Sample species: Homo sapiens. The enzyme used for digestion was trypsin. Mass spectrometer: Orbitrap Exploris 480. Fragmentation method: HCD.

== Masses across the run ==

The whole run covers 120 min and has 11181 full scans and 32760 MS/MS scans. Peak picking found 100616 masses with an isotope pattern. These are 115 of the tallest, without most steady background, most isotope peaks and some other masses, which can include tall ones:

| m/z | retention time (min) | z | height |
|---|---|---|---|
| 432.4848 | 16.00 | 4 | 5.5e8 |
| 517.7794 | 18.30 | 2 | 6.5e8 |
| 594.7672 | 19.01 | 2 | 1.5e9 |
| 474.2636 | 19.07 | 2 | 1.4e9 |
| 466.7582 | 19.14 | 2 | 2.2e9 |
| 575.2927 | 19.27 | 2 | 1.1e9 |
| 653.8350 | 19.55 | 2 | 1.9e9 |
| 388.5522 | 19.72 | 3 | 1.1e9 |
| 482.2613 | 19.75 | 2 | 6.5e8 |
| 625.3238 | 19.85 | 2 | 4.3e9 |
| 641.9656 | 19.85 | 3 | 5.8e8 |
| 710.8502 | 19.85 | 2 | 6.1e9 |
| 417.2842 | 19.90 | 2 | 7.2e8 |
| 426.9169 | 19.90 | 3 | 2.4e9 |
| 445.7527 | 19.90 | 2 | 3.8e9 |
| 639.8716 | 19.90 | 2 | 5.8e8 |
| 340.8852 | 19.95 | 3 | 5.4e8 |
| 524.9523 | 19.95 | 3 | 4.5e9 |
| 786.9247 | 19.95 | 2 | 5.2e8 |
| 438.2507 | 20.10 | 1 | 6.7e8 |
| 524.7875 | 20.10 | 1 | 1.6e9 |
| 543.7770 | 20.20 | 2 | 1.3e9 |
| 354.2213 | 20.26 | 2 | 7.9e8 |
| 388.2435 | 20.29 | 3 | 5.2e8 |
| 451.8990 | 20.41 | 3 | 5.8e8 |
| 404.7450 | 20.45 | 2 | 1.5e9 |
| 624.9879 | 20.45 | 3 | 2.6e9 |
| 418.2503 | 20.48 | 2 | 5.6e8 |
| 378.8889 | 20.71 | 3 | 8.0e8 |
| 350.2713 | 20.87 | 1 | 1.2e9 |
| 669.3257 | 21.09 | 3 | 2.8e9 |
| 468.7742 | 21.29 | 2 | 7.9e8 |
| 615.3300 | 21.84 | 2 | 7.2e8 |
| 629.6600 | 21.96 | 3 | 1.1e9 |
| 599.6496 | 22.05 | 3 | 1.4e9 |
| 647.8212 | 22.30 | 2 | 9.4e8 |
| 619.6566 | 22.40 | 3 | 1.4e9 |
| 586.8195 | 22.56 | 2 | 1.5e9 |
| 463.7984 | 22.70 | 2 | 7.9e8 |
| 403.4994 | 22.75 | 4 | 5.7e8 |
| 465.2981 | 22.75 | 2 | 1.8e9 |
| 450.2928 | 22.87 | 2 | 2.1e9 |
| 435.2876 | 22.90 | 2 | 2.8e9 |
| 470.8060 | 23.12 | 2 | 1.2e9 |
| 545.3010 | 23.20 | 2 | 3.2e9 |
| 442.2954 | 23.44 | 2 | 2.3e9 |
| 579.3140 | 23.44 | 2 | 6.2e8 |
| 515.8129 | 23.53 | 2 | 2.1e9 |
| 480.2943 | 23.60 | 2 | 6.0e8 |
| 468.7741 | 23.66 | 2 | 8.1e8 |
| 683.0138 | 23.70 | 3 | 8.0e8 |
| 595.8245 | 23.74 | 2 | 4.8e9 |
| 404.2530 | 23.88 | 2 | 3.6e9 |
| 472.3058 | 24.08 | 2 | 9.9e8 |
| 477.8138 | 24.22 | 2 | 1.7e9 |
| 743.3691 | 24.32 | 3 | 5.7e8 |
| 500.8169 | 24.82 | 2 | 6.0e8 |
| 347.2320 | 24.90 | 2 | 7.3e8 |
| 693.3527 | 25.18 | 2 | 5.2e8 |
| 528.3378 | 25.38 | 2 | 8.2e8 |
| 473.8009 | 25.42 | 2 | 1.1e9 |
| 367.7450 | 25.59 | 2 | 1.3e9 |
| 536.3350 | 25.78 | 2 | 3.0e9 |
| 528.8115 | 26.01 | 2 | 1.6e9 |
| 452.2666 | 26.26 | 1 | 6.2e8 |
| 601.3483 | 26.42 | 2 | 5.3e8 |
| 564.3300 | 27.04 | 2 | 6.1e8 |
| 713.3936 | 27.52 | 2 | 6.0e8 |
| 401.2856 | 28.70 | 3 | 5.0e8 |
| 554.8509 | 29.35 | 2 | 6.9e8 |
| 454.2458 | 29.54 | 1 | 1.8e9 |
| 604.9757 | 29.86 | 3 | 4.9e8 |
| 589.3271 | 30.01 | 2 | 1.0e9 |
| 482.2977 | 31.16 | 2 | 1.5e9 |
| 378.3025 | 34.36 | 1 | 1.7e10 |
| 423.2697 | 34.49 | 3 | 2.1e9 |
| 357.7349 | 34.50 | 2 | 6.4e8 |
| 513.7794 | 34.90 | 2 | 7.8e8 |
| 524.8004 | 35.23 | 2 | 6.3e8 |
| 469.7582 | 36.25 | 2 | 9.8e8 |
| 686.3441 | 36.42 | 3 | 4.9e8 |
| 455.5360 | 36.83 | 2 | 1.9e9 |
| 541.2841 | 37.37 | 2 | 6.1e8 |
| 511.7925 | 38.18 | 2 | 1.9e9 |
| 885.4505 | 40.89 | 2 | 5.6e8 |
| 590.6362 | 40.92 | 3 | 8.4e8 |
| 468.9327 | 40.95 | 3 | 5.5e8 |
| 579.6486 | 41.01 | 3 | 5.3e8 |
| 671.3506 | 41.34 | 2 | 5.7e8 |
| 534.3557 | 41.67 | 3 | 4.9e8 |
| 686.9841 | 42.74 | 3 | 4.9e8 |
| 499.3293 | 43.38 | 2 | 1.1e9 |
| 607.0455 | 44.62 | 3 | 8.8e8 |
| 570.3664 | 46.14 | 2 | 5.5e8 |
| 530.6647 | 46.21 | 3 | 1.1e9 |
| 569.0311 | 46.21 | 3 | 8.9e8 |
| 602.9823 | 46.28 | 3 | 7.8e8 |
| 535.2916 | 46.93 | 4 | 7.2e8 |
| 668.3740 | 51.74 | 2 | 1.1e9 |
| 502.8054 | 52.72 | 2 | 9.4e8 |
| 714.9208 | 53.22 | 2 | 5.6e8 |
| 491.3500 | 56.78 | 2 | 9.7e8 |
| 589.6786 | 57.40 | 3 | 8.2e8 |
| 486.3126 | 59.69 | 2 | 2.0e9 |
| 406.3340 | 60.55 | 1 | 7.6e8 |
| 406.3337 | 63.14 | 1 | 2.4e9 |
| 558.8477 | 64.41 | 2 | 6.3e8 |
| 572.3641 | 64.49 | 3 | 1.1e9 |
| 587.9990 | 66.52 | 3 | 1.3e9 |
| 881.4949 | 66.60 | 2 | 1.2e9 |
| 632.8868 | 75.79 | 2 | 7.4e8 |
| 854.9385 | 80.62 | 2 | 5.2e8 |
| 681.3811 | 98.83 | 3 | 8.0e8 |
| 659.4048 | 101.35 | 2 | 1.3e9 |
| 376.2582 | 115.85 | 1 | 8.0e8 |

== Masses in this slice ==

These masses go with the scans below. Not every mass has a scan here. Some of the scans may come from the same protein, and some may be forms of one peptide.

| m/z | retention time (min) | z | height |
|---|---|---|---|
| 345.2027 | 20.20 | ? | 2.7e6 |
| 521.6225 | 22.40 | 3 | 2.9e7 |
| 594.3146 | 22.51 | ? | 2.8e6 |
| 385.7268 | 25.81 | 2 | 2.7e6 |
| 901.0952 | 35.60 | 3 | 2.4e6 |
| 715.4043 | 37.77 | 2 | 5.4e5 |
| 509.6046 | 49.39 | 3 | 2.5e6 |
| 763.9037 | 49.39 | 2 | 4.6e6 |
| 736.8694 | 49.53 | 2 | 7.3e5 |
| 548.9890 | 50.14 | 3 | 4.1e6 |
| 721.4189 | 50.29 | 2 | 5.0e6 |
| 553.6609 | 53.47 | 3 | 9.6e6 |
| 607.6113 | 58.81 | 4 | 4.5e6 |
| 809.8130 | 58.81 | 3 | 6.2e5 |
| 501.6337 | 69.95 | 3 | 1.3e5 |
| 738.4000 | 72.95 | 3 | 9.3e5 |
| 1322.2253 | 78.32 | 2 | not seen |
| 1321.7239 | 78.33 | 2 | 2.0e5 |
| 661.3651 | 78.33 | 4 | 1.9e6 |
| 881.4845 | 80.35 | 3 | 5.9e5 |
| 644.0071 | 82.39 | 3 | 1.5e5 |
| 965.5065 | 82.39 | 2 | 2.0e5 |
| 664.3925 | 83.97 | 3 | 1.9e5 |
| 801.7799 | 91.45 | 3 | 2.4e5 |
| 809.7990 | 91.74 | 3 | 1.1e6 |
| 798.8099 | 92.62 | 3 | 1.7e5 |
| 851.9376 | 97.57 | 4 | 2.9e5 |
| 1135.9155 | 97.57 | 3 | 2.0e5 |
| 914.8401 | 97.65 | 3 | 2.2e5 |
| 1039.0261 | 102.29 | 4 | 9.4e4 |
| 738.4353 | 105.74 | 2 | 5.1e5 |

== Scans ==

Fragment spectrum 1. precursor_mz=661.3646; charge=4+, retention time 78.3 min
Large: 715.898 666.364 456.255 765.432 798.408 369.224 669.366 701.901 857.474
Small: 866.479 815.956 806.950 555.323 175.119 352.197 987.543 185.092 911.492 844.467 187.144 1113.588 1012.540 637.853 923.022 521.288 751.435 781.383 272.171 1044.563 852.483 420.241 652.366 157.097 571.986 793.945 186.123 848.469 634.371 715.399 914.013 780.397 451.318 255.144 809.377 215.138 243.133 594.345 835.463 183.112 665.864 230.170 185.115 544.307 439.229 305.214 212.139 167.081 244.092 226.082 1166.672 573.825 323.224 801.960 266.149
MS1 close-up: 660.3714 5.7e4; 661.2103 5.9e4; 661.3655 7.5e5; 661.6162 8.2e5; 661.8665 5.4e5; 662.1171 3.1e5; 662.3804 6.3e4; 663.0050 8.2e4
Top candidate: [TMTpro]-DTLTSRPAQGVVTTLENVSPPR (near certain)
Fragment matches: {"y(1)": 175.119, "y(2)": 272.171, "y(3)": 369.224, "y(3)^2": 185.115, "y(4)": 456.255, "y(5)": 555.323, "y(6)": 669.366, "y(7)": 798.408, "y(8)": 911.492, "y(9)": 1012.540, "y(10)": 1113.588, "b(1)": 420.241, "b(2)": 521.288, "b(3)": 634.371, "b(8)^2": 573.825, "b(9)^2": 637.853, "b(10)^2": 666.364, "b(11)^2": 715.898, "b(12)^2": 765.432, "b(13)^2": 815.956, "b(14)^2": 866.479, "b(15)^2": 923.022, "b(16)^2": 987.543, "b(17)^2": 1044.563, "y(2)-17": 255.144, "y(3)-17": 352.197, "y(4)-17": 439.229, "y(7)-18": 780.397, "y(7)-17": 781.383, "b(13)-18^2": 806.950, "b(14)-18^2": 857.474, "b(15)-18^2": 914.013, "internal-GV": 157.097, "internal-SP-18": 167.081, "internal-SP": 185.092, "internal-TL-28": 187.144, "internal-TL": 215.138, "internal-EN-18": 226.082, "internal-LE": 243.133, "internal-EN": 244.092, "whole tag": 305.214}

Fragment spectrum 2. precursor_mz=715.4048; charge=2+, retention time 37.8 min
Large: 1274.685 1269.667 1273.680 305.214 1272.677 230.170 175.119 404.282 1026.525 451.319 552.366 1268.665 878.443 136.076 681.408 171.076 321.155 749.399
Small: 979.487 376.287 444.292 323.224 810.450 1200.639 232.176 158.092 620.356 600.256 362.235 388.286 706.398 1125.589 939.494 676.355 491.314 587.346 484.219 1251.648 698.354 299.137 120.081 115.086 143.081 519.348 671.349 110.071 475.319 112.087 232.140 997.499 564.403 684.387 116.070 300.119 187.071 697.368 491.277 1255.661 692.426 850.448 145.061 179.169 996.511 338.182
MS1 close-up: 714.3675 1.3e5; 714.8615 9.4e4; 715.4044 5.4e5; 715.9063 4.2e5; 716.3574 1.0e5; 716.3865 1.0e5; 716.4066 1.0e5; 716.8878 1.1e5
Top candidate: [TMTpro]-VSEEETK[TMTpro] (near certain)
Fragment matches: {"y(1)": 451.319, "y(2)": 552.366, "y(3)": 681.408, "y(4)": 810.450, "y(5)": 939.494, "y(6)": 1026.525, "b(1)": 404.282, "b(2)": 491.314, "b(3)": 620.356, "b(4)": 749.399, "b(5)": 878.443, "b(6)": 979.487, "a(1)": 376.287, "a(5)": 850.448, "prec-18^2": 706.398, "whole tag": 305.214}

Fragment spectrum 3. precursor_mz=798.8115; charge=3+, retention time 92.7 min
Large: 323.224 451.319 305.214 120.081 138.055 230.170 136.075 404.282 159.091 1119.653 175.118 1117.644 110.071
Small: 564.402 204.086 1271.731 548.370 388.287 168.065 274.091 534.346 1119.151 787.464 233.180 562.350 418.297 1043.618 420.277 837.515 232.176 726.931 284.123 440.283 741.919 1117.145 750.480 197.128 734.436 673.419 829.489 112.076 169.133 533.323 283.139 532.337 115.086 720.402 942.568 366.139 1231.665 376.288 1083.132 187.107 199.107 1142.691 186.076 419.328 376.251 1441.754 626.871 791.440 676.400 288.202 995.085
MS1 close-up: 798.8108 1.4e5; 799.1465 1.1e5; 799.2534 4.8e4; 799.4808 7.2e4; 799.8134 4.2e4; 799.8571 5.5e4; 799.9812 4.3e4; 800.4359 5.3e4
Top candidate: unassigned

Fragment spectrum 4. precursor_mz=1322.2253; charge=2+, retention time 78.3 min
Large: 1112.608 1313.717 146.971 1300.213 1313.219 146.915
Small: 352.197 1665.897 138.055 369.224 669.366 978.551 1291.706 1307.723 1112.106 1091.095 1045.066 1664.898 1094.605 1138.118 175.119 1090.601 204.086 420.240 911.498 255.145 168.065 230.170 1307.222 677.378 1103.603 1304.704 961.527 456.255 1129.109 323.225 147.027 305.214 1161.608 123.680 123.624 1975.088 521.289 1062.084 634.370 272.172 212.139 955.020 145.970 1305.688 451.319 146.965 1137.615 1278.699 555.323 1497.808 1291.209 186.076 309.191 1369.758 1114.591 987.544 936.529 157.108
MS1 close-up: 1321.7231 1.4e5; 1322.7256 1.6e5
Top candidate: [TMTpro]-DTLTSRPAQGVVTTLENVSPPR isolated at M+1 (near certain)
Fragment matches: {"y(1)": 175.119, "y(2)": 272.172, "y(3)": 369.224, "y(4)": 456.255, "y(5)": 555.323, "y(6)": 669.366, "y(8)": 911.498, "y(16)": 1664.898, "y(21)^2": 1112.106, "b(1)": 420.240, "b(2)": 521.289, "b(3)": 634.370, "b(6)": 978.551, "b(16)^2": 987.544, "b(19)^2": 1137.615, "y(1)-18": 157.108, "y(2)-17": 255.145, "y(3)-17": 352.197, "b(6)-17": 961.527, "b(10)-18": 1313.717, "b(19)-17^2": 1129.109, "prec-17^2": 1313.219, "whole tag": 305.214, "y(21)^2 iso1": 1112.608, "b(19)^2 iso1": 1138.118, "y(16) iso1": 1665.897}

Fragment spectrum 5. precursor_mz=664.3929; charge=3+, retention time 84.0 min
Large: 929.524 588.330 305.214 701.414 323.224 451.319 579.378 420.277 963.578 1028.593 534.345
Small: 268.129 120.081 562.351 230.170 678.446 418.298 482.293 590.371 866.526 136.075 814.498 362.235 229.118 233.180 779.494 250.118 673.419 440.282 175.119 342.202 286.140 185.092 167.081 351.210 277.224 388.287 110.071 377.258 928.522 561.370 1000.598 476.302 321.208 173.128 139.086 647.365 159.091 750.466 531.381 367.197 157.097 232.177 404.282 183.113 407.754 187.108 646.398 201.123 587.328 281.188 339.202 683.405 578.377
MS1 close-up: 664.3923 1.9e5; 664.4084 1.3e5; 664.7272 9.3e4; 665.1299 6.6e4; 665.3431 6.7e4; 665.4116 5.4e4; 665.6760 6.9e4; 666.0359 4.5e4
Top candidate: [TMTpro]-GPEILDVPSTVQK[TMTpro] (near certain)
Fragment matches: {"y(1)": 451.319, "y(2)": 579.378, "y(3)": 678.446, "y(4)": 779.494, "y(5)": 866.526, "y(6)": 963.578, "y(6)^2": 482.293, "b(1)": 362.235, "b(3)": 588.330, "b(4)": 701.414, "b(5)": 814.498, "b(6)": 929.524, "b(7)": 1028.593, "y(2)-18": 561.370, "y(2)-17": 562.351, "b(4)-18": 683.405, "a(4)": 673.419, "a(7)": 1000.598, "internal-PS-28": 157.097, "internal-PS-18": 167.081, "internal-TV-28": 173.128, "internal-TV-18": 183.113, "internal-PS": 185.092, "internal-TV": 201.123, "internal-LD": 229.118, "internal-PST-18": 268.129, "internal-PST": 286.140, "internal-ILD": 342.202, "whole tag": 305.214}

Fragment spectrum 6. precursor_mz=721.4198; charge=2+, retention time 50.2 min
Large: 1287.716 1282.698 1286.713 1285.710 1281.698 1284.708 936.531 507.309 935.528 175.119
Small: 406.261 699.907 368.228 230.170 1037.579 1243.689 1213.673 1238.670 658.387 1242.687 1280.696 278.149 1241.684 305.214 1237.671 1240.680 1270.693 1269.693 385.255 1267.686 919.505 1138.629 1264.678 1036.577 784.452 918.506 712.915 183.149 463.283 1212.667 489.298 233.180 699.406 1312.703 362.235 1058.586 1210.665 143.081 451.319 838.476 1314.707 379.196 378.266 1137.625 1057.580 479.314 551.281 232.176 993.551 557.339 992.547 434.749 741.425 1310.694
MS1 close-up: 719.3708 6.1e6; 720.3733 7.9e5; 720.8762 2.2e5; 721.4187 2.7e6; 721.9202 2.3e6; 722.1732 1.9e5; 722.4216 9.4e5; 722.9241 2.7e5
Top candidate: [TMTpro]-TTPPT[Dehydrated]TATPIR (very likely)
Fragment matches: {"y(1)": 175.119, "y(3)": 385.255, "y(5)": 557.339, "y(6)": 658.387, "y(7)": 741.425, "y(8)": 838.476, "y(9)": 935.528, "y(10)": 1036.577, "b(1)": 406.261, "b(2)": 507.309, "b(5)": 784.452, "b(8)": 1057.580, "y(3)-17": 368.228, "y(9)-17": 918.506, "b(2)-18": 489.298, "a(1)": 378.266, "a(2)": 479.314, "internal-PPT[Dehydrated]": 278.149, "internal-TPPT[Dehydrated]": 379.196, "internal-PPT[Dehydrated]TAT": 551.281, "whole tag": 305.214, "b(8) iso1": 1058.586}

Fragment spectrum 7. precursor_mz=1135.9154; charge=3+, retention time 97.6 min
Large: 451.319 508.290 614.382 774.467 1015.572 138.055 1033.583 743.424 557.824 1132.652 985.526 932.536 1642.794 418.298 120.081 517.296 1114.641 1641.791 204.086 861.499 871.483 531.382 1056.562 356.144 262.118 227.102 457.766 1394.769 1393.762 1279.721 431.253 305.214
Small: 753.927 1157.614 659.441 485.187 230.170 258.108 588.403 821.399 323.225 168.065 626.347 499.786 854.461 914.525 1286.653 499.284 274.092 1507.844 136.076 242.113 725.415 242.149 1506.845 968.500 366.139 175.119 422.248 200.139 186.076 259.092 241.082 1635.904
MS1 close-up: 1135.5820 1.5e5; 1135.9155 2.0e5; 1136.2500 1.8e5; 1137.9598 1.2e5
Top candidate: [TMTpro]-LLGADSATVFNIQEPEEETANQEYK[TMTpro] isolated at M+1 (near certain)
Fragment matches: {"y(1)": 451.319, "y(2)": 614.382, "y(3)": 743.424, "y(4)": 871.483, "y(5)": 985.526, "y(6)": 1056.562, "y(7)": 1157.614, "y(8)": 1286.653, "y(11)": 1641.791, "y(11)^2": 821.399, "b(1)": 418.298, "b(2)": 531.382, "b(3)": 588.403, "b(4)": 659.441, "b(5)": 774.467, "b(6)": 861.499, "b(7)": 932.536, "b(8)": 1033.583, "b(9)": 1132.652, "b(10)": 1279.721, "b(11)": 1393.762, "b(12)": 1506.845, "y(3)-18": 725.415, "y(4)-17": 854.461, "y(5)-17": 968.500, "b(7)-18": 914.525, "b(8)-18": 1015.572, "b(9)-18": 1114.641, "internal-EP": 227.102, "internal-EE-18": 241.082, "internal-IQ": 242.149, "internal-QE": 258.108, "internal-EE": 259.092, "internal-FN": 262.118, "internal-EPE": 356.144, "internal-EPEE": 485.187, "F immonium": 120.081, "Y immonium": 136.076, "whole tag": 305.214, "b(11) iso1": 1394.769, "b(12) iso1": 1507.844, "y(11) iso1": 1642.794}

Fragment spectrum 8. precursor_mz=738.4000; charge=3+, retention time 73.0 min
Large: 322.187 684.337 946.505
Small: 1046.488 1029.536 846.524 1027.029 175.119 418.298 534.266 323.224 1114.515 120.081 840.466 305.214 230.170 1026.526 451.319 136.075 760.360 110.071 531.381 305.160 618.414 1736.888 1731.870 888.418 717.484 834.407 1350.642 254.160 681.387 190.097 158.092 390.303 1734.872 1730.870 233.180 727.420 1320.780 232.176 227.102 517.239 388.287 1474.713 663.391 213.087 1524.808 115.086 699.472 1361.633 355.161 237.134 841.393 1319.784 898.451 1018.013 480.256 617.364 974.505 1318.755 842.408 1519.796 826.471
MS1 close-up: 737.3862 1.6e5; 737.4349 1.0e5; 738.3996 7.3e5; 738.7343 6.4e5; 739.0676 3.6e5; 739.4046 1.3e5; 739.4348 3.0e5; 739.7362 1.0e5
Top candidate: [TMTpro]-LISVEPRPEQPEPDFR (near certain)
Fragment matches: {"y(1)": 175.119, "y(2)": 322.187, "y(4)": 534.266, "y(6)": 760.360, "y(7)": 888.418, "y(9)": 1114.515, "y(11)^2": 684.337, "y(15)^2": 898.451, "b(1)": 418.298, "b(2)": 531.381, "b(3)": 618.414, "b(4)": 717.484, "b(5)": 846.524, "b(9)^2": 663.391, "b(10)^2": 727.420, "b(12)^2": 840.466, "b(14)^2": 946.505, "y(1)-17": 158.092, "y(2)-17": 305.160, "y(4)-17": 517.239, "y(11)-17": 1350.642, "b(4)-18": 699.472, "a(1)": 390.303, "internal-PD": 213.087, "internal-EP": 227.102, "internal-PR": 254.160, "internal-PEQ": 355.161, "internal-EPRP": 480.256, "F immonium": 120.081, "whole tag": 305.214}

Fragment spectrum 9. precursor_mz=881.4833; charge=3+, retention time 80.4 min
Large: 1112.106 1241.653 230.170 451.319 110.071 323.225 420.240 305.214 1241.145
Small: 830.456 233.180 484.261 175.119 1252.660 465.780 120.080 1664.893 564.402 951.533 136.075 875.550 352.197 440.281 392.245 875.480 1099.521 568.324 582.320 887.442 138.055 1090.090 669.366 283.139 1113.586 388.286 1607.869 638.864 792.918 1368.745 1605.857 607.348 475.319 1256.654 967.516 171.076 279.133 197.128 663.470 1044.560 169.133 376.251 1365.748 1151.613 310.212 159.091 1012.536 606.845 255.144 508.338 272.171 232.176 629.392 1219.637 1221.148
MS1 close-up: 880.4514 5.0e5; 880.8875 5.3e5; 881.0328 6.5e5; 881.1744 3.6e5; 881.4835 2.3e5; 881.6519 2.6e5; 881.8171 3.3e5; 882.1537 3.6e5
Same neutral mass as scan 1, at another charge, but 2 min later. Recurring here: that scan's b(1), b(17)^2, y(1), y(2), y(6), y(9) and y(10).
Top candidate: [TMTpro]-DTLTSRPAQGVVTTLENVSPPR (very likely)
Fragment matches: {"y(1)": 175.119, "y(2)": 272.171, "y(6)": 669.366, "y(9)": 1012.536, "y(10)": 1113.586, "y(13)": 1368.745, "y(16)": 1664.893, "y(21)^2": 1112.106, "b(1)": 420.240, "b(17)^2": 1044.560, "y(2)-17": 255.144, "y(3)-17": 352.197, "a(1)": 392.245, "prec-18^3": 875.480, "whole tag": 305.214}

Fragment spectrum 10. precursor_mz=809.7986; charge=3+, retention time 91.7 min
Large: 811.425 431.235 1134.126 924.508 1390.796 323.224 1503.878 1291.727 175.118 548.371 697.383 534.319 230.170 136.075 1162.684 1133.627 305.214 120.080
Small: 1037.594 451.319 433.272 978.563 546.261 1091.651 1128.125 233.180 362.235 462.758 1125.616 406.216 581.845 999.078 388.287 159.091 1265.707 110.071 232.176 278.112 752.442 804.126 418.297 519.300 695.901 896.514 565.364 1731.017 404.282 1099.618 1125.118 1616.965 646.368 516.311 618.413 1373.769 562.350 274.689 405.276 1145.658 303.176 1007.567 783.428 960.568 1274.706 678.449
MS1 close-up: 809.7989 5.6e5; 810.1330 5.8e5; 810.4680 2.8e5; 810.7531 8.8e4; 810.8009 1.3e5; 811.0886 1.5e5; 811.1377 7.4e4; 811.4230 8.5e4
Top candidate: not identified

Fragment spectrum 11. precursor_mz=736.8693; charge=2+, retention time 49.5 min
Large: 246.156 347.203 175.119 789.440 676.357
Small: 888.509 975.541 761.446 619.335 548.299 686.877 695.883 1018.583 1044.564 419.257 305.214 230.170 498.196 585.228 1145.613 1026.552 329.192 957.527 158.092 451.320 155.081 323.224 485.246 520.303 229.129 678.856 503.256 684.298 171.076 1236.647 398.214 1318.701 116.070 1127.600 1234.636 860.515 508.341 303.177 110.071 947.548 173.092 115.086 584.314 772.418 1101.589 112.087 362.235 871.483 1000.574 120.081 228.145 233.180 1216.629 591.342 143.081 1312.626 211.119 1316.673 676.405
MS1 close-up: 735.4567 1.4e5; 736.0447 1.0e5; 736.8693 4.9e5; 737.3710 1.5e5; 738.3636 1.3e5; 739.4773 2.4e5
Top candidate: [TMTpro]-NEAGIVSC[Trioxidation]TAR (very likely)
Fragment matches: {"y(1)": 175.119, "y(2)": 246.156, "y(3)": 347.203, "y(4)": 498.196, "y(5)": 585.228, "y(6)": 684.298, "b(1)": 419.257, "b(2)": 548.299, "b(3)": 619.335, "b(4)": 676.357, "b(5)": 789.440, "b(6)": 888.509, "b(7)": 975.541, "y(1)-17": 158.092, "y(2)-18": 228.145, "y(2)-17": 229.129, "y(3)-18": 329.192, "b(5)-17": 772.418, "b(6)-17": 871.483, "b(7)-18": 957.527, "a(2)": 520.303, "a(3)": 591.342, "a(5)": 761.446, "a(6)": 860.515, "a(7)": 947.548, "internal-TA-18": 155.081, "internal-TA": 173.092, "R-17 immonium": 112.087, "whole tag": 305.214}

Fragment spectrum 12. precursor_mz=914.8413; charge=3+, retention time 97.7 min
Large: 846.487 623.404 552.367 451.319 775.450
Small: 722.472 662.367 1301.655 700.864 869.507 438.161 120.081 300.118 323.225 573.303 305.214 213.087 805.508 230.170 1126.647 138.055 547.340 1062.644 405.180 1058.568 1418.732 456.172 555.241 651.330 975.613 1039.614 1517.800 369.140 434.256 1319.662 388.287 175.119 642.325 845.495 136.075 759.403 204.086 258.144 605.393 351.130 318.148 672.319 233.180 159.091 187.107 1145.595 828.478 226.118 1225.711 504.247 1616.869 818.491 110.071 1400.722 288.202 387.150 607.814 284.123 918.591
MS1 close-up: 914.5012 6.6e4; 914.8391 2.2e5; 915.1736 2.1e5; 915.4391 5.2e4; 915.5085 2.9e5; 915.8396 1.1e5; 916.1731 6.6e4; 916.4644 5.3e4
Top candidate: [TMTpro]-EIN[Deamidated]LAPDSSSVVVSGLM[Oxidation]VATK[TMTpro] (near certain)
Fragment matches: {"y(1)": 451.319, "y(2)": 552.367, "y(3)": 623.404, "y(4)": 722.472, "y(5)": 869.507, "y(7)": 1039.614, "y(8)": 1126.647, "y(9)": 1225.711, "b(1)": 434.256, "b(2)": 547.340, "b(3)": 662.367, "b(4)": 775.450, "b(5)": 846.487, "b(7)": 1058.568, "b(8)": 1145.595, "b(10)": 1319.662, "b(11)": 1418.732, "b(12)": 1517.800, "b(13)": 1616.869, "y(3)-18": 605.393, "y(5)-64": 805.508, "y(6)-64": 918.591, "y(7)-64": 975.613, "y(8)-64": 1062.644, "b(5)-18": 828.478, "b(10)-18": 1301.655, "b(11)-18": 1400.722, "a(5)": 818.491, "internal-SV": 187.107, "internal-PD": 213.087, "internal-SGL": 258.144, "internal-APD": 284.123, "internal-PDS": 300.118, "internal-GLM[Oxidation]": 318.148, "internal-PDSS": 387.150, "internal-SGLM[Oxidation]": 405.180, "whole tag": 305.214}

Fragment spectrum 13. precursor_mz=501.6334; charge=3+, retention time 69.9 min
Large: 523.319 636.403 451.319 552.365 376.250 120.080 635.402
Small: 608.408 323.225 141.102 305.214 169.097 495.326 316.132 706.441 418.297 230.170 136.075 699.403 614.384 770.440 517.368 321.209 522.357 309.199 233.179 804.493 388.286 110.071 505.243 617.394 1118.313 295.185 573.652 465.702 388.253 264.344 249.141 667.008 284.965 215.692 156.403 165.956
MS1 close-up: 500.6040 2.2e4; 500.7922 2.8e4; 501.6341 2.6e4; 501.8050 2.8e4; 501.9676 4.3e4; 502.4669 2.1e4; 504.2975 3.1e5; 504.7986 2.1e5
Top candidate: [TMTpro]-AFLPAM[Oxidation]TK[TMTpro] (near certain)
Fragment matches: {"y(1)": 451.319, "y(2)": 552.365, "y(3)": 699.403, "y(4)": 770.440, "b(1)": 376.250, "b(2)": 523.319, "b(3)": 636.403, "b(5)": 804.493, "y(3)-64": 635.402, "y(4)-64": 706.441, "a(2)": 495.326, "a(3)": 608.408, "internal-PA-28": 141.102, "internal-PA": 169.097, "internal-PAM[Oxidation]": 316.132, "F immonium": 120.080, "whole tag": 305.214}

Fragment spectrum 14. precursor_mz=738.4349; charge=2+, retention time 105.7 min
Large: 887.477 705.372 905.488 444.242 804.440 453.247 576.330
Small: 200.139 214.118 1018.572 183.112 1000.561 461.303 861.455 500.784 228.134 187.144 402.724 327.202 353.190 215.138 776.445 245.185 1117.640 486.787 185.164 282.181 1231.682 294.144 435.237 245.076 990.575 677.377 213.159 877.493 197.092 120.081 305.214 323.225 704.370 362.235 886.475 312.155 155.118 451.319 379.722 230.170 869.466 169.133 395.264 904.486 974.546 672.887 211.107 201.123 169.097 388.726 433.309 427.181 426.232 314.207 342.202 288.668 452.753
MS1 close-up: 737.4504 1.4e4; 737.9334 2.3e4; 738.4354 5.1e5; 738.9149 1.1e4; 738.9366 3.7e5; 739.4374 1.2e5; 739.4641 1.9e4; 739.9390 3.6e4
Top candidate: [TMTpro]-GVDEVTIVNIL (near certain)
Fragment matches: {"y(2)": 245.185, "b(1)": 362.235, "b(2)": 461.303, "b(3)": 576.330, "b(4)": 705.372, "b(5)": 804.440, "b(6)": 905.488, "b(7)": 1018.572, "b(8)": 1117.640, "b(9)": 1231.682, "y(3)-17": 342.202, "b(6)-18": 887.477, "b(7)-18": 1000.561, "a(2)": 433.309, "a(4)": 677.377, "a(5)": 776.445, "a(6)": 877.493, "a(7)": 990.575, "internal-VT-18": 183.112, "internal-IV-28": 185.164, "internal-TI-28": 187.144, "internal-NI-28": 200.139, "internal-VT": 201.123, "internal-IV": 213.159, "internal-VN": 214.118, "internal-TI": 215.138, "internal-NI": 228.134, "internal-DE": 245.076, "internal-VTI": 314.207, "internal-IVN": 327.202, "whole tag": 305.214}

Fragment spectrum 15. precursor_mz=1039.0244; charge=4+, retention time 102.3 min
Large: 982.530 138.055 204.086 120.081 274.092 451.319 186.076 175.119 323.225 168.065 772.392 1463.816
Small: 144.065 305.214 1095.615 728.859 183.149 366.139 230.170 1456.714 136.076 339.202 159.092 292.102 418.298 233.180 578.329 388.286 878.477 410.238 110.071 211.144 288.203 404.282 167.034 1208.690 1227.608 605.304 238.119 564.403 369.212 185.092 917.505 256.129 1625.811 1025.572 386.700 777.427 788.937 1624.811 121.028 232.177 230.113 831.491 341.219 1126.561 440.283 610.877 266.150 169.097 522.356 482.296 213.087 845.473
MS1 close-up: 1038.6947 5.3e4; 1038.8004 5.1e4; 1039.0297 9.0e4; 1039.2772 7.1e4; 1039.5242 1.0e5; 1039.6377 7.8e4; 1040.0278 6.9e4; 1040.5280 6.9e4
Top candidate: no peptide assigned

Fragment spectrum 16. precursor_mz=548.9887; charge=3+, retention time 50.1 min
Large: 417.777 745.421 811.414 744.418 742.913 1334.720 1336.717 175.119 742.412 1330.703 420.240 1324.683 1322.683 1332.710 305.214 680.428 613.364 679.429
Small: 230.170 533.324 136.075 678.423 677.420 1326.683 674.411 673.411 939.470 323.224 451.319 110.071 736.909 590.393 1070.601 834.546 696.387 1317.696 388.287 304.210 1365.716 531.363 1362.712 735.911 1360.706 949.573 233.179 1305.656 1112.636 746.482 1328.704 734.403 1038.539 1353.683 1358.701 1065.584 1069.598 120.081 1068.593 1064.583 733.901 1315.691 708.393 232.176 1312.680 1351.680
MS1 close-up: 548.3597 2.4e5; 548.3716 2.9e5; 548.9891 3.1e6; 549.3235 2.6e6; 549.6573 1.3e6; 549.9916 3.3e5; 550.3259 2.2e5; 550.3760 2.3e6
Top candidate: [TMTpro]-DLYDAGVK[TMTpro]R (near certain)
Fragment matches: {"y(1)": 175.119, "y(2)^2": 304.210, "y(5)": 834.546, "y(5)^2": 417.777, "y(6)": 949.573, "y(7)": 1112.636, "y(8)^2": 613.364, "b(1)": 420.240, "b(2)": 533.324, "b(3)": 696.387, "b(4)": 811.414, "b(6)": 939.470, "b(7)": 1038.539, "y(2)-17": 590.393, "y(4)-17": 746.482, "Y immonium": 136.075, "whole tag": 305.214}

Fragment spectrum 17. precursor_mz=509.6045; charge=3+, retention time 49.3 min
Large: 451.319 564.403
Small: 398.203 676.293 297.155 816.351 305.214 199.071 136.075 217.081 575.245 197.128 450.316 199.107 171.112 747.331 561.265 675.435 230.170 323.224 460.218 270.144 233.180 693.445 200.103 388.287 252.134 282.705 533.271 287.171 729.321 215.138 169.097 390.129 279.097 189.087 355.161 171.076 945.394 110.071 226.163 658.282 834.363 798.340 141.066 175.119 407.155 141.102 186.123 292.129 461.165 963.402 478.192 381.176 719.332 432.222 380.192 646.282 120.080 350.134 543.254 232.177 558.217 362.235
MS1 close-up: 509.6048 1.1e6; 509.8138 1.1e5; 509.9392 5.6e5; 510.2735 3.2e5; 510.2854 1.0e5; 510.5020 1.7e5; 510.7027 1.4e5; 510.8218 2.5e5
Top candidate: TPAQYDASELK[TMTpro] (near certain)
Fragment matches: {"y(1)": 451.319, "y(1)^2": 226.163, "y(2)": 564.403, "y(2)^2": 282.705, "y(3)": 693.445, "b(2)": 199.107, "b(3)": 270.144, "b(4)": 398.203, "b(5)": 561.265, "b(6)": 676.293, "b(7)": 747.331, "b(8)": 834.363, "b(9)": 963.402, "y(3)-18": 675.435, "b(3)-18": 252.134, "b(4)-18": 380.192, "b(4)-17": 381.176, "b(5)-18": 543.254, "b(6)-18": 658.282, "b(7)-18": 729.321, "b(8)-18": 816.351, "b(9)-18": 945.394, "a(2)": 171.112, "a(5)": 533.271, "a(7)": 719.332, "internal-PA-28": 141.102, "internal-PA": 169.097, "internal-SE-28": 189.087, "internal-SE-18": 199.071, "internal-AQ": 200.103, "internal-SE": 217.081, "internal-YD": 279.097, "internal-QY": 292.129, "internal-PAQ": 297.155, "internal-YDA": 350.134, "internal-QYD": 407.155, "internal-PAQY": 460.218, "internal-AQYD": 478.192, "internal-PAQYD": 575.245, "internal-PAQYDA": 646.282, "Y immonium": 136.075, "whole tag": 305.214}

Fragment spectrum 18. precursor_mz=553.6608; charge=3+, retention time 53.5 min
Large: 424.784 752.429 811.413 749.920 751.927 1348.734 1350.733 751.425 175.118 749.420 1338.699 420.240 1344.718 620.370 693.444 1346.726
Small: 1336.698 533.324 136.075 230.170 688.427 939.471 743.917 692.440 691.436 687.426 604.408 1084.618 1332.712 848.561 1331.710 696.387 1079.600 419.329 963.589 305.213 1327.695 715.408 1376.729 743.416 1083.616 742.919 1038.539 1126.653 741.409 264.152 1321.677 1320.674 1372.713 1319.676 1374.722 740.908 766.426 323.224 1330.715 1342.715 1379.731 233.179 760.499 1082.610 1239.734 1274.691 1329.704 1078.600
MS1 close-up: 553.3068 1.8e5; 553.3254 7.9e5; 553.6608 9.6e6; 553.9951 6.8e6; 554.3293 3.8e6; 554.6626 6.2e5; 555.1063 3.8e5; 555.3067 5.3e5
Compared with scan 16, the neutral mass is about 14.02 Da heavier. Shared peaks include scan 16's b(1), b(2), b(3), b(4), b(6) and b(7). Shifted by that mass, divided by the ion's charge: scan 16's y(5) to 848.561, y(5)^2 to 424.784, y(6) to 963.589, y(7) to 1126.653, y(8)^2 to 620.370.
Top candidate: [TMTpro]-DLYDAGVK[TMTpro]R[Methyl] (toss-up)
Fragment matches: {"y(5)": 848.561, "y(5)^2": 424.784, "y(6)": 963.589, "y(7)": 1126.653, "y(8)": 1239.734, "y(8)^2": 620.370, "b(1)": 420.240, "b(2)": 533.324, "b(3)": 696.387, "b(4)": 811.413, "b(6)": 939.471, "b(7)": 1038.539, "y(2)-17": 604.408, "y(4)-17": 760.499, "Y immonium": 136.075, "whole tag": 305.213}

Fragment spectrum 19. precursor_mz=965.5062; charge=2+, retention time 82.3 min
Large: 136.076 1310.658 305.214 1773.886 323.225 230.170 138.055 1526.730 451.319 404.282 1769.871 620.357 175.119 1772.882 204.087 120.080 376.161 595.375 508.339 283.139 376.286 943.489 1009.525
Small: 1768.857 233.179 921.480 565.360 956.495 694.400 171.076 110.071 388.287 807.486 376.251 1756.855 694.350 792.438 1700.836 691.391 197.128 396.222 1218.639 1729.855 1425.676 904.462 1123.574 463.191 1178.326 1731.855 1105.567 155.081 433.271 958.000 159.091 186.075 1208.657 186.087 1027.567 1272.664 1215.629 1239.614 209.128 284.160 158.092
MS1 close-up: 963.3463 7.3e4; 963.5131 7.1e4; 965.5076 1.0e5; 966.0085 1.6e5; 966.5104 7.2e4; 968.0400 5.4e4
Top candidate: [TMTpro]-VTDATETTITISW[Dioxidation]R (very likely)
Fragment matches: {"y(1)": 175.119, "y(5)": 694.350, "y(8)": 1009.525, "y(10)": 1239.614, "y(11)": 1310.658, "y(12)": 1425.676, "y(13)": 1526.730, "b(1)": 404.282, "b(3)": 620.357, "b(4)": 691.391, "b(5)": 792.438, "b(6)": 921.480, "b(8)": 1123.574, "y(1)-17": 158.092, "y(2)-17": 376.161, "y(3)-17": 463.191, "b(8)-18": 1105.567, "b(9)-18": 1218.639, "a(1)": 376.286, "prec-18^2": 956.495, "W immonium": 159.091, "whole tag": 305.214}

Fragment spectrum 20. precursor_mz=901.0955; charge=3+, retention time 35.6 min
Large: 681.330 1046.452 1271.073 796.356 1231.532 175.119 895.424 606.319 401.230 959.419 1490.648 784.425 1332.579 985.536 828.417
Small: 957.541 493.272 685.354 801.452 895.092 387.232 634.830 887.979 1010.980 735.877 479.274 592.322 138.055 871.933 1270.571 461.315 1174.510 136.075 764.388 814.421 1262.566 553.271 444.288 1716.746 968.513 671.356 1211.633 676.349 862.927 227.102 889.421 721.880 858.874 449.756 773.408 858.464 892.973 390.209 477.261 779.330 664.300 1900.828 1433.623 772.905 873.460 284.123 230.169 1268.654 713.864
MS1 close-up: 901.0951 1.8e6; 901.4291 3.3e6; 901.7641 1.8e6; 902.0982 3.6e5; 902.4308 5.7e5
Top candidate: [TMTpro]-RPGGEPSPEGTTGQSYN[Deamidated]QYSQR (near certain)
Fragment matches: {"y(1)": 175.119, "y(3)": 390.209, "y(4)": 553.271, "y(5)": 681.330, "y(6)": 796.356, "y(7)": 959.419, "y(8)": 1046.452, "y(9)": 1174.510, "y(10)": 1231.532, "y(11)": 1332.579, "y(12)": 1433.623, "y(13)": 1490.648, "y(15)": 1716.746, "y(15)^2": 858.874, "y(17)": 1900.828, "b(1)": 461.315, "b(5)": 801.452, "b(5)^2": 401.230, "b(6)^2": 449.756, "b(7)": 985.536, "b(7)^2": 493.272, "b(9)": 1211.633, "b(9)^2": 606.319, "b(10)": 1268.654, "b(10)^2": 634.830, "b(11)^2": 685.354, "b(12)^2": 735.877, "b(13)^2": 764.388, "b(14)^2": 828.417, "b(15)^2": 871.933, "b(17)^2": 1010.980, "y(5)-17": 664.300, "y(6)-17": 779.330, "b(5)-17": 784.425, "b(7)-17": 968.513, "b(11)-18^2": 676.349, "b(15)-18^2": 862.927, "a(7)": 957.541, "prec-18^3": 895.092, "prec-17^3": 895.424, "internal-EP": 227.102, "internal-GEP": 284.123, "Y immonium": 136.075}

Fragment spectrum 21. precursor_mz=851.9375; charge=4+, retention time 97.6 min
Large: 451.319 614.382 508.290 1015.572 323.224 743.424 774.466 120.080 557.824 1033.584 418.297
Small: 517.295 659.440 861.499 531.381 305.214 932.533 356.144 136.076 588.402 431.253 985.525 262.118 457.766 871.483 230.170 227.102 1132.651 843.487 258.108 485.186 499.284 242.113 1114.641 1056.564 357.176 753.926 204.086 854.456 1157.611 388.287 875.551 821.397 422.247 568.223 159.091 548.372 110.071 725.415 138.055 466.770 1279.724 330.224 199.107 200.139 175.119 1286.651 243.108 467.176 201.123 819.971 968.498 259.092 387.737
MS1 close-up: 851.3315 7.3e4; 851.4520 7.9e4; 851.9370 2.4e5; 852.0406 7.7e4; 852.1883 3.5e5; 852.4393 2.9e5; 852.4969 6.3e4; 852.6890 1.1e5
Top candidate: [TMTpro]-LLGADSATVFNIQEPEEETANQEYK[TMTpro] (near certain)
Fragment matches: {"y(1)": 451.319, "y(2)": 614.382, "y(3)": 743.424, "y(4)": 871.483, "y(5)": 985.525, "y(6)": 1056.564, "y(7)": 1157.611, "y(8)": 1286.651, "y(11)^2": 821.397, "b(1)": 418.297, "b(2)": 531.381, "b(3)": 588.402, "b(4)": 659.440, "b(5)": 774.466, "b(6)": 861.499, "b(7)": 932.533, "b(8)": 1033.584, "b(9)": 1132.651, "b(10)": 1279.724, "y(3)-18": 725.415, "y(4)-17": 854.456, "y(5)-17": 968.498, "b(6)-18": 843.487, "b(8)-18": 1015.572, "b(9)-18": 1114.641, "internal-EP-28": 199.107, "internal-TV": 201.123, "internal-EP": 227.102, "internal-NQ": 243.108, "internal-QE": 258.108, "internal-EE": 259.092, "internal-FN": 262.118, "internal-EPE": 356.144, "internal-LGAD": 357.176, "internal-EPEE": 485.186, "F immonium": 120.080, "Y immonium": 136.076, "whole tag": 305.214}

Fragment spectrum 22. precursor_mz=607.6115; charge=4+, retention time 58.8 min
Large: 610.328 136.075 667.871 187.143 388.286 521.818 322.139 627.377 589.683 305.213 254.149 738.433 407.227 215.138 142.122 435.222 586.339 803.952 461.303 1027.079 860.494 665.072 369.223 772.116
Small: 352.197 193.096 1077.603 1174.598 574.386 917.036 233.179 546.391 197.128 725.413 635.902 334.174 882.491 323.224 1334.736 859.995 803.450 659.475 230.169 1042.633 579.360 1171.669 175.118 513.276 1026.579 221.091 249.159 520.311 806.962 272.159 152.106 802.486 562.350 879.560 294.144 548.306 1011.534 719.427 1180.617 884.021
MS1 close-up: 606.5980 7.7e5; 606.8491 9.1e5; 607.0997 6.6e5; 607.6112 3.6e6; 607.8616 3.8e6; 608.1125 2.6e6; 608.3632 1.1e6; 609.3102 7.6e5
Top candidate: ITGYIIK[TMTpro]YEK[TMTpro]PGSPPR (near certain)
Fragment matches: {"y(1)": 175.118, "y(3)": 369.223, "y(5)": 513.276, "y(6)": 610.328, "y(7)": 1042.633, "y(7)^2": 521.818, "y(8)": 1171.669, "y(8)^2": 586.339, "y(9)": 1334.736, "y(9)^2": 667.871, "y(10)^2": 884.021, "y(10)^3": 589.683, "y(11)^3": 627.377, "y(12)^3": 665.072, "y(14)^3": 738.433, "y(15)^3": 772.116, "b(2)": 215.138, "b(3)": 272.159, "b(4)": 435.222, "b(5)": 548.306, "b(14)^3": 719.427, "y(3)-17": 352.197, "b(2)-18": 197.128, "b(3)-18": 254.149, "a(2)": 187.143, "a(4)": 407.227, "a(5)": 520.311, "internal-GY-28": 193.096, "internal-GY": 221.091, "internal-TGY": 322.139, "internal-GYI": 334.174, "internal-IK[TMTpro]": 546.391, "internal-EK[TMTpro]": 562.350, "internal-IIK[TMTpro]": 659.475, "internal-K[TMTpro]YE": 725.413, "Y immonium": 136.075, "whole tag": 305.213}

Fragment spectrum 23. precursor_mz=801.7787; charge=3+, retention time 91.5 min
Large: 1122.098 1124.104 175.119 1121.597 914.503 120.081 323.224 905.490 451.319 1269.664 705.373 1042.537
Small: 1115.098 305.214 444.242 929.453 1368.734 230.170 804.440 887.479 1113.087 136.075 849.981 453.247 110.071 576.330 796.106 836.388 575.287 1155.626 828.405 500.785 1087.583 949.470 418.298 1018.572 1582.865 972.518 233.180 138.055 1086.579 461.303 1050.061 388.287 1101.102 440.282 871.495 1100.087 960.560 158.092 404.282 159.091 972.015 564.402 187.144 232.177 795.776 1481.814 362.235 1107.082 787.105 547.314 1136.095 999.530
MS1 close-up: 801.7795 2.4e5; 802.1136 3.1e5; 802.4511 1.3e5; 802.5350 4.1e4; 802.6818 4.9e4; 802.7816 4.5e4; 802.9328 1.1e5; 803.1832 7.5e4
Relative to scan 14, this peptide measures about 927.46 Da heavier. Recurring here: scan 14's b(1), b(2), b(3), b(4), b(5), b(6) and b(7).
Top candidate: [TMTpro]-GVDEVTIVNILTNRSNAQR (near certain)
Fragment matches: {"y(1)": 175.119, "y(5)": 575.287, "y(15)^2": 849.981, "y(16)^2": 914.503, "y(17)^2": 972.015, "b(1)": 362.235, "b(2)": 461.303, "b(3)": 576.330, "b(4)": 705.373, "b(5)": 804.440, "b(6)": 905.490, "b(7)": 1018.572, "y(1)-17": 158.092, "y(7)-17": 828.405, "y(8)-17": 929.453, "y(9)-17": 1042.537, "y(10)-17": 1155.626, "y(11)-17": 1269.664, "y(12)-17": 1368.734, "y(13)-17": 1481.814, "y(14)-17": 1582.865, "b(6)-18": 887.479, "prec-18^3": 795.776, "prec-17^3": 796.106, "internal-IVNI": 440.282, "whole tag": 305.214, "y(17)^2 iso1": 972.518}

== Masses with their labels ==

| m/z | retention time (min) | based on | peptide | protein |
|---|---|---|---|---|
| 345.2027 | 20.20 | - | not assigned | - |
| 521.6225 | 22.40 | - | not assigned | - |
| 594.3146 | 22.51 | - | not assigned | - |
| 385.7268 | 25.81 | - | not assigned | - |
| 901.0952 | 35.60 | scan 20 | [TMTpro]-RPGGEPSPEGTTGQSYN[Deamidated]QYSQR | FN1 |
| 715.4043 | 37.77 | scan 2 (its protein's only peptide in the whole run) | [TMTpro]-VSEEETK[TMTpro] | FAM114A1 (rests on one peptide) |
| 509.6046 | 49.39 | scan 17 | TPAQYDASELK[TMTpro] | ANXA2 (or a close relative) |
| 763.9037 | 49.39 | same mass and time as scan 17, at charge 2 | TPAQYDASELK[TMTpro] | ANXA2 (or a close relative) |
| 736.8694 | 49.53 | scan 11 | [TMTpro]-NEAGIVSC[Trioxidation]TAR | PALLD (or a close relative) |
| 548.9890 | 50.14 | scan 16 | [TMTpro]-DLYDAGVK[TMTpro]R | ANXA2 (or a close relative) |
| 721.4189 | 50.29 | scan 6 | [TMTpro]-TTPPT[Dehydrated]TATPIR | FN1 |
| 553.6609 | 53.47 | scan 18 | [TMTpro]-DLYDAGVK[TMTpro]R[Methyl] (uncertain) | ANXA2 (or a close relative), if the peptide is right |
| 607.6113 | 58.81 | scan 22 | ITGYIIK[TMTpro]YEK[TMTpro]PGSPPR | FN1 |
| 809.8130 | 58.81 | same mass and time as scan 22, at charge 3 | ITGYIIK[TMTpro]YEK[TMTpro]PGSPPR | FN1 |
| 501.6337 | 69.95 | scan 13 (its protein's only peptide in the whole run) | [TMTpro]-AFLPAM[Oxidation]TK[TMTpro] | HSD17B11 (rests on one peptide) |
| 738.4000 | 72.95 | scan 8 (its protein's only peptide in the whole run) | [TMTpro]-LISVEPRPEQPEPDFR | MYO1G (rests on one peptide) |
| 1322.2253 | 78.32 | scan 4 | [TMTpro]-DTLTSRPAQGVVTTLENVSPPR isolated at M+1 | FN1 |
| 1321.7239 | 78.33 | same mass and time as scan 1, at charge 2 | [TMTpro]-DTLTSRPAQGVVTTLENVSPPR | FN1 |
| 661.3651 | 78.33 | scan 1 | [TMTpro]-DTLTSRPAQGVVTTLENVSPPR | FN1 |
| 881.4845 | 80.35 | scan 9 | [TMTpro]-DTLTSRPAQGVVTTLENVSPPR | FN1 |
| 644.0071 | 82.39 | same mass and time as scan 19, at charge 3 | [TMTpro]-VTDATETTITISW[Dioxidation]R | FN1 |
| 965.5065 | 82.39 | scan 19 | [TMTpro]-VTDATETTITISW[Dioxidation]R | FN1 |
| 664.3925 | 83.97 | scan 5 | [TMTpro]-GPEILDVPSTVQK[TMTpro] | FN1 |
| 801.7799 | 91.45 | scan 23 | [TMTpro]-GVDEVTIVNILTNRSNAQR | ANXA2 |
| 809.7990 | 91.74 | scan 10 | not assigned | - |
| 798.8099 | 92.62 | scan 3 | not assigned | - |
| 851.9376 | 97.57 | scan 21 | [TMTpro]-LLGADSATVFNIQEPEEETANQEYK[TMTpro] | PALLD |
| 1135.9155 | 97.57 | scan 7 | [TMTpro]-LLGADSATVFNIQEPEEETANQEYK[TMTpro] isolated at M+1 | PALLD |
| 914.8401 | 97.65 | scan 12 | [TMTpro]-EIN[Deamidated]LAPDSSSVVVSGLM[Oxidation]VATK[TMTpro] | FN1 |
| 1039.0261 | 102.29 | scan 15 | not assigned | - |
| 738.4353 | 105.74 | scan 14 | [TMTpro]-GVDEVTIVNIL | ANXA2 |

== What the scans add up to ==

- Scans 1, 4, 5, 6, 9, 12, 19, 20 and 22: 7 peptides of Fibronectin (FN1, P02751). These scans cover residues 1858-1878, 1888-1909, 1913-1926, 2021-2036, 2098-2110, 2151-2161 and 2426-2447 of its 2477 residues.
- Scans 7, 11 and 21: 2 peptides of Palladin (PALLD, Q8WX93). These scans cover residues 936-960 and 1312-1322 of its 1383 residues. 1 of the peptides could also come from a close relative.
- Scans 14, 16, 17 and 23: 4 peptides of Annexin A2 (ANXA2, P07355). These scans cover residues 50-68, 105-115 and 197-205 of its 339 residues. 2 of the peptides could also come from a close relative. Scan 18 may belong here too.